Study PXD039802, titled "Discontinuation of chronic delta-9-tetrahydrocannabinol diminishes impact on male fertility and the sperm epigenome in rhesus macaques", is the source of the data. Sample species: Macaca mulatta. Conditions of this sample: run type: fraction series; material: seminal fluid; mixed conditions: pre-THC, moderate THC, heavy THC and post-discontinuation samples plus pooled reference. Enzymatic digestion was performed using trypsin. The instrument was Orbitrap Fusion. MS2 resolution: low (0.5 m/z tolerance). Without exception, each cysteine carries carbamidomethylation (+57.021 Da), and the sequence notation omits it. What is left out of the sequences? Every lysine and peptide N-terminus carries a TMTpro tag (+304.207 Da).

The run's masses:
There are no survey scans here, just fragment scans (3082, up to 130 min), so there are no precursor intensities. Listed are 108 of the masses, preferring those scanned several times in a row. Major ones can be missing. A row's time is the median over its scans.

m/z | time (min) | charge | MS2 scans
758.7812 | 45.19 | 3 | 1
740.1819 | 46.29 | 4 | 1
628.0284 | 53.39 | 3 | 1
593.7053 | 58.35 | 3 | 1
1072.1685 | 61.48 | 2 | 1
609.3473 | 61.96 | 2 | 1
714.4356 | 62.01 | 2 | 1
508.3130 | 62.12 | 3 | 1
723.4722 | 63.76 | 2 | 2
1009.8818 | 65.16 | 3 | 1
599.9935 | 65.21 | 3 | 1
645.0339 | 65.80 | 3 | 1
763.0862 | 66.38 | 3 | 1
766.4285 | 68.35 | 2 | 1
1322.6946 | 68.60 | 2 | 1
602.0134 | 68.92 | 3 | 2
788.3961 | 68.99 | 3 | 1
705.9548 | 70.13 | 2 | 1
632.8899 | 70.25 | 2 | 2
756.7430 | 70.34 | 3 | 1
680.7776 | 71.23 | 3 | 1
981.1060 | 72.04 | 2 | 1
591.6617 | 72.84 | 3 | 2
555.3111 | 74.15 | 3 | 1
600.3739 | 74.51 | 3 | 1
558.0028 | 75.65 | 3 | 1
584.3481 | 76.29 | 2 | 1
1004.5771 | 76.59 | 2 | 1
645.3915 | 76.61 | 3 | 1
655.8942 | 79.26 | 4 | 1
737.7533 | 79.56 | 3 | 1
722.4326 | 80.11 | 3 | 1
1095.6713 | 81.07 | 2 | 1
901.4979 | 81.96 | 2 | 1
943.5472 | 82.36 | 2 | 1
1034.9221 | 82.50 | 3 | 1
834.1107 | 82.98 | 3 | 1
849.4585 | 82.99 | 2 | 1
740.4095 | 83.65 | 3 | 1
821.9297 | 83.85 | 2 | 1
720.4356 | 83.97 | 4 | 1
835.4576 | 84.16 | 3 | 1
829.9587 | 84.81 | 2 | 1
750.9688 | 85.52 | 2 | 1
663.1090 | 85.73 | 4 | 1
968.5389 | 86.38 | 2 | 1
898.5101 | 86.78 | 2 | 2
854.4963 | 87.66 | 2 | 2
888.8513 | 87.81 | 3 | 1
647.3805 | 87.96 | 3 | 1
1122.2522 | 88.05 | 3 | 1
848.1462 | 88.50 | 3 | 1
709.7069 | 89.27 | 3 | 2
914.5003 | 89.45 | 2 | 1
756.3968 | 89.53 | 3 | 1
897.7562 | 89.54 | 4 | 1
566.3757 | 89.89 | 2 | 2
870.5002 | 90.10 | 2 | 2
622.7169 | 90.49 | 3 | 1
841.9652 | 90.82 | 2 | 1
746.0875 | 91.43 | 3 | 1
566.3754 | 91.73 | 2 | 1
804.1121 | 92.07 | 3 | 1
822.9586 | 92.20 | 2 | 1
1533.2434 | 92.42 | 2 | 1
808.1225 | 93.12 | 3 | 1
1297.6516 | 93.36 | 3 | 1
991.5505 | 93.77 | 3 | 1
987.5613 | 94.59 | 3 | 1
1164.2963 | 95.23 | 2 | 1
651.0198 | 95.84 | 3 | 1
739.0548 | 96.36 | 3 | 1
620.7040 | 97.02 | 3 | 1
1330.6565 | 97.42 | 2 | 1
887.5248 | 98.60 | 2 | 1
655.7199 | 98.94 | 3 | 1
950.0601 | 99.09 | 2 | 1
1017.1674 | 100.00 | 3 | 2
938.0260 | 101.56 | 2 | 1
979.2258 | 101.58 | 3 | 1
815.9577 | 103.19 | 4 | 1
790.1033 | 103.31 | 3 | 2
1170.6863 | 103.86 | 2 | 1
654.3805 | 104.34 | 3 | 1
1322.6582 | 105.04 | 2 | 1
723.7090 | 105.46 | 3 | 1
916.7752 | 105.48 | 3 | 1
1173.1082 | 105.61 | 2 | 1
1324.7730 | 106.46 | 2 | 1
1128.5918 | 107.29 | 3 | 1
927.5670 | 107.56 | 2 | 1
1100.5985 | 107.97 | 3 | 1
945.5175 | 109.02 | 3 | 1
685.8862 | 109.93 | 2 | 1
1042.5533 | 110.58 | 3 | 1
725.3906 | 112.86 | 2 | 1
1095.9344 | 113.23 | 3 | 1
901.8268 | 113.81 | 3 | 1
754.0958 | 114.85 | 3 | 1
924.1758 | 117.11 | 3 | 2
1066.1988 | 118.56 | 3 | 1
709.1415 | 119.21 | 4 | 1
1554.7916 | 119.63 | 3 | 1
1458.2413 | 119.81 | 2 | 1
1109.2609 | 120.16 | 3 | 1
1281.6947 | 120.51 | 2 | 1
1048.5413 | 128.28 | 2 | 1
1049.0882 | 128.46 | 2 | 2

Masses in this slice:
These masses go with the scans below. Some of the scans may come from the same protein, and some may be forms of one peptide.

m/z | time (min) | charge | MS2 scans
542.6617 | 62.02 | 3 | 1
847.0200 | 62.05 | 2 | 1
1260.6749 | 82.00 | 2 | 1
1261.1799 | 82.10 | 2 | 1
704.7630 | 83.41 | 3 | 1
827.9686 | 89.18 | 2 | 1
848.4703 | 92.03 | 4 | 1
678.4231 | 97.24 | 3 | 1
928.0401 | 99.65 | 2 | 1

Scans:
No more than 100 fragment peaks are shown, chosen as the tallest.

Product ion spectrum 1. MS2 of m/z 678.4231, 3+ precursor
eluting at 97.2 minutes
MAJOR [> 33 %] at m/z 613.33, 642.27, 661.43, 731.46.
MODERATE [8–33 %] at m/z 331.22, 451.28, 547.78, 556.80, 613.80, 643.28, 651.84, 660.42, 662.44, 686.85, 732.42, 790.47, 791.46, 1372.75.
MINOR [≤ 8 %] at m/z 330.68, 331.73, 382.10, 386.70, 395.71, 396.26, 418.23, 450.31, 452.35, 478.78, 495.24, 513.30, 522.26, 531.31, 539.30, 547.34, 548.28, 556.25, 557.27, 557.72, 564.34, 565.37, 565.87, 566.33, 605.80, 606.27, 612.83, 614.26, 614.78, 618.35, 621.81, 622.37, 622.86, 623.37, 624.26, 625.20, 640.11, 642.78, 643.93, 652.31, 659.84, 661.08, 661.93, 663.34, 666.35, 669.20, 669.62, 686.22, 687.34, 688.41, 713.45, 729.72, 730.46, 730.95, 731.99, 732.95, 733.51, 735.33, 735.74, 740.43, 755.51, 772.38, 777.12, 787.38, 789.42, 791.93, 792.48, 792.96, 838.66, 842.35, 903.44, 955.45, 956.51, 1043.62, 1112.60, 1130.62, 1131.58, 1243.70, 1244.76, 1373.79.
Assignments:
y3++: 331.22
y4++: 395.71
b1: 418.23
y1: 451.28
b7++: 522.26
b2: 531.31
b8-H2O++: 556.80
y2: 564.34
y2 isotope: 565.37
b8++: 565.87
b9-H2O++: 613.33
b9++: 622.37
y9++: 651.84
y3: 661.43
b10++: 686.85
b4-H2O: 713.45
b4: 731.46
y4: 790.47
y4 isotope: 791.46
b12++: 791.93
b6: 956.51
b7: 1043.62
b9: 1243.70
b9 isotope: 1244.76
b10: 1372.75
b10 isotope: 1373.79
Plausible peptides:
1. ILSIPQSSLEPLK | 0.99
From: Long-chain-fatty-acid--CoA ligase ACSBG2 (ACSBG2, F6YKP9)

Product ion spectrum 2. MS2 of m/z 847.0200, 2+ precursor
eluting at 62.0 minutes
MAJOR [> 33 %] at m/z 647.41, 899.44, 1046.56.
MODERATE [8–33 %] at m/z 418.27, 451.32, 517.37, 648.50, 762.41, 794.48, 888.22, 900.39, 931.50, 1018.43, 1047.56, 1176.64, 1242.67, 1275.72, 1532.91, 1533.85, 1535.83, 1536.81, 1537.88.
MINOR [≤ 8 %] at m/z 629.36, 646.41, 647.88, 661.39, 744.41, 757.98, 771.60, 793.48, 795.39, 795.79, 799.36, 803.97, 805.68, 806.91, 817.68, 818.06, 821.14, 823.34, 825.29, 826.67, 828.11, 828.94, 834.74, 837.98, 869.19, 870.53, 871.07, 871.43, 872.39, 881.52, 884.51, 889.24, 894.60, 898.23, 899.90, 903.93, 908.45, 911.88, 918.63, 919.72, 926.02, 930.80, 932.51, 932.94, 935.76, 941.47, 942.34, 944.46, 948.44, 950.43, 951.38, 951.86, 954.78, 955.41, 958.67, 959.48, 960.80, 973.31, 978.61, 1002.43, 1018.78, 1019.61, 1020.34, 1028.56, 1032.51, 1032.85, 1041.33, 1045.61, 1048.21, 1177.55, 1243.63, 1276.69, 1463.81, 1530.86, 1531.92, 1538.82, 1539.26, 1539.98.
Assignments:
b1: 418.27
y1: 451.32
b2: 517.37
y3: 647.41
b4: 661.39
b5-H2O: 744.41
b5: 762.41
y4: 794.48
y4 isotope: 795.39
b6-H2O: 881.52
b6: 899.44
y5: 931.50
y5 isotope: 932.51
b7-H2O: 1028.56
y6: 1032.51
b7: 1046.56
b7 isotope: 1047.56
y8: 1176.64
y8 isotope: 1177.55
b9: 1242.67
b9 isotope: 1243.63
y9: 1275.72
y9 isotope: 1276.69
Plausible peptides:
1. IVGSTHFPVK | 0.99
From: Zona pellucida binding protein (ZPBP, A0A5F7Z7R6)

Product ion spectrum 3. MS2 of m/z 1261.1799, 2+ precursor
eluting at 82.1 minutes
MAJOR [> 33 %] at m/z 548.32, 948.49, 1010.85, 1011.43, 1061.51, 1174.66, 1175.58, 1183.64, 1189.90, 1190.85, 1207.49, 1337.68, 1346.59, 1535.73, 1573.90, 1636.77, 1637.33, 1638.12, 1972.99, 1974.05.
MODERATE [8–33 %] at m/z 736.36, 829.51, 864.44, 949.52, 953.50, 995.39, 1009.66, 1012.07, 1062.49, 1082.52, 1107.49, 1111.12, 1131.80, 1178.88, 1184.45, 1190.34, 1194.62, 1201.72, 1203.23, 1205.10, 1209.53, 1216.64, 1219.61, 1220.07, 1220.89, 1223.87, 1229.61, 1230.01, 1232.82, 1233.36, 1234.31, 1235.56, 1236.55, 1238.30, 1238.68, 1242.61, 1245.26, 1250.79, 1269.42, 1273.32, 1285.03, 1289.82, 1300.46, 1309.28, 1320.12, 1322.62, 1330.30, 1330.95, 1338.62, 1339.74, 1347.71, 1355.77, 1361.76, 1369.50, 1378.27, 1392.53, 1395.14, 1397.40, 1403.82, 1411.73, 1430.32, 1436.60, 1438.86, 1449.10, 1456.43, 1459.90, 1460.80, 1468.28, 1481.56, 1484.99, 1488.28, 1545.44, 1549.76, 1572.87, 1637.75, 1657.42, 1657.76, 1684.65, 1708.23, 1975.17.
Assignments:
y2: 548.32
y4: 736.36
b6: 948.49
b6 isotope: 949.52
y7: 995.39
b7: 1061.51
b7 isotope: 1062.49
y8: 1082.52
b8: 1174.66
b8 isotope: 1175.58
y9: 1183.64
y9 isotope: 1184.45
b9: 1337.68
b9 isotope: 1338.62
y10: 1346.59
y10 isotope: 1347.71
b10: 1438.86
y12: 1572.87
b16: 1972.99
b16 isotope: 1974.05
Plausible peptides:
1. ANQCAVLIYTSGTTGMPK isolated at M+1 | 0.90
From: Long-chain-fatty-acid--CoA ligase ACSBG2 (ACSBG2, F6YKP9)

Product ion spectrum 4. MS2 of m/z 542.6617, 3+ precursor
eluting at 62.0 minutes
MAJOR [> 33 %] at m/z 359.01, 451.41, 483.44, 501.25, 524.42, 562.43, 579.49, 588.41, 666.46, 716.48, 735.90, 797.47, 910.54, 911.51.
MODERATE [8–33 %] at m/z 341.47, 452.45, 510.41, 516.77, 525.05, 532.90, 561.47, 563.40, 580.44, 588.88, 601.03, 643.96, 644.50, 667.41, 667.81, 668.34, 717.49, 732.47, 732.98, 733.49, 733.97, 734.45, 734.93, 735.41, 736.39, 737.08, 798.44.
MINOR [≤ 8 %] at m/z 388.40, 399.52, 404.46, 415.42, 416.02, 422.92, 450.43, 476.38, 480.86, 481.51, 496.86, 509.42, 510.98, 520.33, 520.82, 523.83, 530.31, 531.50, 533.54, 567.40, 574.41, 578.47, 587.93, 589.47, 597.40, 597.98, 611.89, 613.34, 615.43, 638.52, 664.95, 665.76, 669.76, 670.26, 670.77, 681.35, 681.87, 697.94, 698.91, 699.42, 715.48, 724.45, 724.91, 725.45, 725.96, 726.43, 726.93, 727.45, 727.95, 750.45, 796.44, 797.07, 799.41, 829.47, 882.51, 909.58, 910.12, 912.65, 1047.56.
Assignments:
y3++: 359.01
y1: 451.41
y1 isotope: 452.45
y5++: 480.86
b6++: 524.42
y6++: 530.31
y2-H2O: 561.47
y2-NH3: 562.43
b2: 567.40
y2: 579.49
y2 isotope: 580.44
b7++: 588.41
y7++: 611.89
b3: 666.46
b3 isotope: 667.41
y3: 716.48
y3 isotope: 717.49
b4: 797.47
b4 isotope: 798.44
y4: 829.47
b5: 910.54
b5 isotope: 911.51
b6: 1047.56
Plausible peptides:
1. VYVMLHQK | 0.99
From: Zona pellucida binding protein (ZPBP, A0A5F7Z7R6)

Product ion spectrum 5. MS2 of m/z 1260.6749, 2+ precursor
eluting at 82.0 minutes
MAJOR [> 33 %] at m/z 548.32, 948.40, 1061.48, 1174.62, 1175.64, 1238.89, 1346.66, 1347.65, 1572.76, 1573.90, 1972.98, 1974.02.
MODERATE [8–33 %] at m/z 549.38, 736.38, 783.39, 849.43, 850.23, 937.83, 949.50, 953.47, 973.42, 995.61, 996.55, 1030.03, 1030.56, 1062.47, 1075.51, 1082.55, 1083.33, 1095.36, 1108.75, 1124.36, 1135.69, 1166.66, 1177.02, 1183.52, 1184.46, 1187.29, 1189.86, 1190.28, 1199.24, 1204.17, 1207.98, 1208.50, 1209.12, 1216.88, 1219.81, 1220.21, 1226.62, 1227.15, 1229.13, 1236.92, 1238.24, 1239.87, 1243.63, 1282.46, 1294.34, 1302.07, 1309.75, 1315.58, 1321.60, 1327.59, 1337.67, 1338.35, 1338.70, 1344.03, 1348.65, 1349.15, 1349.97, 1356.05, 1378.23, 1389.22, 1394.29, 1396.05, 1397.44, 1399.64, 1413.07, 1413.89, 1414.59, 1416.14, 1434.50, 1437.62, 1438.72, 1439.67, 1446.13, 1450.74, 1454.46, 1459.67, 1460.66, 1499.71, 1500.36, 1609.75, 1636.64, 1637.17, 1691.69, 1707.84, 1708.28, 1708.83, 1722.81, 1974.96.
Assignments:
y2: 548.32
y2 isotope: 549.38
y4: 736.38
b5: 849.43
b6: 948.40
b6 isotope: 949.50
y7: 995.61
y7 isotope: 996.55
b7: 1061.48
b7 isotope: 1062.47
y8: 1082.55
b8: 1174.62
b8 isotope: 1175.64
y9: 1183.52
y9 isotope: 1184.46
b9: 1337.67
y10: 1346.66
y10 isotope: 1347.65
b10: 1438.72
b10 isotope: 1439.67
y11: 1459.67
y11 isotope: 1460.66
y12: 1572.76
y12 isotope: 1573.90
b16: 1972.98
b16 isotope: 1974.02
Plausible peptides:
1. ANQCAVLIYTSGTTGMPK | 0.99
From: Long-chain-fatty-acid--CoA ligase ACSBG2 (ACSBG2, F6YKP9)

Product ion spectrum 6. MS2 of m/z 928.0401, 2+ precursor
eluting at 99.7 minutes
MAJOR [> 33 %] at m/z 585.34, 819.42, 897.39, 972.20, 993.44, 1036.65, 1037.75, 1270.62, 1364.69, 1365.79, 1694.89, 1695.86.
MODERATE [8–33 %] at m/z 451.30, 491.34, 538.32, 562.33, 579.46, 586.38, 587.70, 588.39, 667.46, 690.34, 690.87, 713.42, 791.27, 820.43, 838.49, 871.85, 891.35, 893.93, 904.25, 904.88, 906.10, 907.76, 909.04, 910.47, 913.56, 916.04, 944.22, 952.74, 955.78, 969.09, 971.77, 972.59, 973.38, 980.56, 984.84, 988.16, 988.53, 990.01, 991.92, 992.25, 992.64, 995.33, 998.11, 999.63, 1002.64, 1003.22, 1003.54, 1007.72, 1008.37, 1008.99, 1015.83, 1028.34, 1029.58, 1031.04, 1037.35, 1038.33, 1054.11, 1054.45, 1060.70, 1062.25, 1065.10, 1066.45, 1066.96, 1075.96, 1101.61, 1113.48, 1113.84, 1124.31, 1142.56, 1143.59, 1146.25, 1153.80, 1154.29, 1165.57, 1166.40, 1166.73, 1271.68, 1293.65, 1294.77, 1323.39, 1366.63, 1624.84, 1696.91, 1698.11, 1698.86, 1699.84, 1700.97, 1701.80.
Assignments:
b1: 491.34
b2: 562.33
y5: 585.34
y5 isotope: 586.38
b3: 690.34
y6: 713.42
b4: 819.42
b4 isotope: 820.43
b6: 1029.58
y9: 1036.65
b7: 1142.56
y10: 1165.57
y10 isotope: 1166.40
b8: 1270.62
b8 isotope: 1271.68
y11: 1293.65
y11 isotope: 1294.77
y12: 1364.69
y12 isotope: 1365.79
Plausible peptides:
1. WAQEPLLQPLSLR | 0.99
From: Chromosome 20 C16orf89 homolog (C20H16orf89, A0A5F7Z7T4)

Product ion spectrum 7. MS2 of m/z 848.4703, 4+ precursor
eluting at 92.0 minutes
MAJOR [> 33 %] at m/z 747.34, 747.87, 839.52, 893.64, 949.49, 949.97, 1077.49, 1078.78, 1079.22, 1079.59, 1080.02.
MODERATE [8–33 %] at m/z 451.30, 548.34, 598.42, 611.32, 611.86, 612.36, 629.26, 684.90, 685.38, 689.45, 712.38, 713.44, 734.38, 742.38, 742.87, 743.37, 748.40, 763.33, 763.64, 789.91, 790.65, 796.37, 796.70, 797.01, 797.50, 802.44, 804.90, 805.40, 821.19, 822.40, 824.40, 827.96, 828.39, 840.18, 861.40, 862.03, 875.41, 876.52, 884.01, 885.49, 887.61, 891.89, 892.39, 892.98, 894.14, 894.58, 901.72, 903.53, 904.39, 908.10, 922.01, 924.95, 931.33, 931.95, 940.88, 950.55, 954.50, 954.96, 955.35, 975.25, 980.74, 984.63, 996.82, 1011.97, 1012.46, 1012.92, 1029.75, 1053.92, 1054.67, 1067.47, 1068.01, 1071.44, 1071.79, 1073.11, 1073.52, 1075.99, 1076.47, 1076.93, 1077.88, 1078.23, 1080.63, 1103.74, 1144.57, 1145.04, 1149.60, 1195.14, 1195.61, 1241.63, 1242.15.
Assignments: no assignments
Plausible peptides: unidentified

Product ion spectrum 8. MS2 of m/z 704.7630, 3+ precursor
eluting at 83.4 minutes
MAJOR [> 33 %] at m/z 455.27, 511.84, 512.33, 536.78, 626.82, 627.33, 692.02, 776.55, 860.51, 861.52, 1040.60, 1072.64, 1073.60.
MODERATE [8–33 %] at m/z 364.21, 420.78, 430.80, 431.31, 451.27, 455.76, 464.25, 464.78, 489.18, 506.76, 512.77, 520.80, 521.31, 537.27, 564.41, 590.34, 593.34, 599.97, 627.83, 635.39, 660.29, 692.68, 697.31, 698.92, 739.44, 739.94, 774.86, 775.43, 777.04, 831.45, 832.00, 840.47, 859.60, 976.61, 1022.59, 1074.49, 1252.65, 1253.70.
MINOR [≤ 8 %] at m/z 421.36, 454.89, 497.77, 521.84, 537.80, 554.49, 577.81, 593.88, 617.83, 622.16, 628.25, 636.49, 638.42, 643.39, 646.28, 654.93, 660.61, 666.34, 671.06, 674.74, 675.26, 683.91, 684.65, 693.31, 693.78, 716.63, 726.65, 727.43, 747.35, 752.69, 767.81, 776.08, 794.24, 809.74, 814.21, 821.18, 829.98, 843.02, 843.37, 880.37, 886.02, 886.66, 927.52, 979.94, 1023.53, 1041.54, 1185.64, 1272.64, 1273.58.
Assignments:
b4++: 364.21
b5++: 420.78
y5++: 430.80
y1: 451.27
b6++: 464.25
b7-H2O++: 511.84
b7++: 520.80
y7++: 536.78
y2: 564.41
b3: 590.34
y8++: 593.34
b9++: 626.82
y3: 635.39
y3 isotope: 636.49
prec-H2O+++: 698.92
b4: 727.43
b11++: 739.44
b12++: 774.86
b13++: 831.45
b5: 840.47
y5: 860.51
y5 isotope: 861.52
b6: 927.52
b7-H2O: 1022.59
b7-H2O isotope: 1023.53
b7: 1040.60
b7 isotope: 1041.54
y7: 1072.64
y7 isotope: 1073.60
y8: 1185.64
b9: 1252.65
y9: 1272.64
Plausible peptides:
1. TLAHLSLPDPQALK | 0.99
From: Progranulin (GRN, F7HAN1)

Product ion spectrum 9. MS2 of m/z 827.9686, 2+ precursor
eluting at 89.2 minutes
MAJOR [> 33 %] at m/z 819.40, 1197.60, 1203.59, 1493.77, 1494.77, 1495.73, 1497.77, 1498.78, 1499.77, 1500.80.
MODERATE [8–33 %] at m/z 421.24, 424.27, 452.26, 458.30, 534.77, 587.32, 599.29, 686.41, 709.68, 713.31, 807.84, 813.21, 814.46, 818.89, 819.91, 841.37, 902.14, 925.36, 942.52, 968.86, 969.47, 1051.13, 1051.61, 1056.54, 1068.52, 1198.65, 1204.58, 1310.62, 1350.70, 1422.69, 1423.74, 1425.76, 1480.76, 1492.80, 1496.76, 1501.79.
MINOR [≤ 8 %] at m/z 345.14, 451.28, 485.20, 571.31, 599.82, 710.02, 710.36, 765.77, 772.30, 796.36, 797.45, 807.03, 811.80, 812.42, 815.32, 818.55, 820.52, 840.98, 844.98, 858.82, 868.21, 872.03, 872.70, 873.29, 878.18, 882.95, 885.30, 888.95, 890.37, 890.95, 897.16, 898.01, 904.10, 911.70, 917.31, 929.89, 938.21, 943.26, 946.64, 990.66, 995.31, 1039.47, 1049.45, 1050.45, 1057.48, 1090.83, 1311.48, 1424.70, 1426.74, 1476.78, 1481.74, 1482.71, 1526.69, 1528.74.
Assignments:
y3: 345.14
a1: 424.27
b1: 452.26
y4: 458.30
a2: 571.31
y5: 587.32
b2: 599.29
y6: 686.41
b3: 713.31
y7-H2O: 796.36
y7-NH3: 797.45
y7: 814.46
y7 isotope: 815.32
prec-H2O++: 819.40
prec-NH3++: 819.91
b4: 841.37
y8: 942.52
b5: 969.47
y9-NH3: 1039.47
y9: 1056.54
y9 isotope: 1057.48
b6: 1068.52
b7: 1197.60
b7 isotope: 1198.65
y10: 1203.59
y10 isotope: 1204.58
b8: 1310.62
b8 isotope: 1311.48
b9: 1423.74
b9 isotope: 1424.70
b10: 1480.76
b10 isotope: 1481.74
Plausible peptides:
1. FFNQQVEILGR | 0.99
From: Zona pellucida binding protein (ZPBP, A0A5F7Z7R6)

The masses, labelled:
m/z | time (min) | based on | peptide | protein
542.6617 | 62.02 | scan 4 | VYVMLHQK | ZPBP
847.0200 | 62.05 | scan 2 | IVGSTHFPVK | ZPBP
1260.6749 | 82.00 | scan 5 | ANQCAVLIYTSGTTGMPK | ACSBG2
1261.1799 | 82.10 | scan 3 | ANQCAVLIYTSGTTGMPK isolated at M+1 | ACSBG2
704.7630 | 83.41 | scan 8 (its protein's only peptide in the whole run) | TLAHLSLPDPQALK | GRN (rests on one peptide)
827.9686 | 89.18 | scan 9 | FFNQQVEILGR | ZPBP
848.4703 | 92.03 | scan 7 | no label | -
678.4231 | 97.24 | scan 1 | ILSIPQSSLEPLK | ACSBG2
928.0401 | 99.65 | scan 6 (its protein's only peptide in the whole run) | WAQEPLLQPLSLR | C20H16orf89 (rests on one peptide)

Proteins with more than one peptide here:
- Scans 1, 3 and 5: 2 peptides of Long-chain-fatty-acid--CoA ligase ACSBG2 (ACSBG2, F6YKP9). These scans cover residues 137-149 and 191-208 of its 637 residues.
- Scans 2, 4 and 9: 3 peptides of Zona pellucida binding protein (ZPBP, A0A5F7Z7R6). These scans cover residues 62-79 and 288-298 of its 370 residues.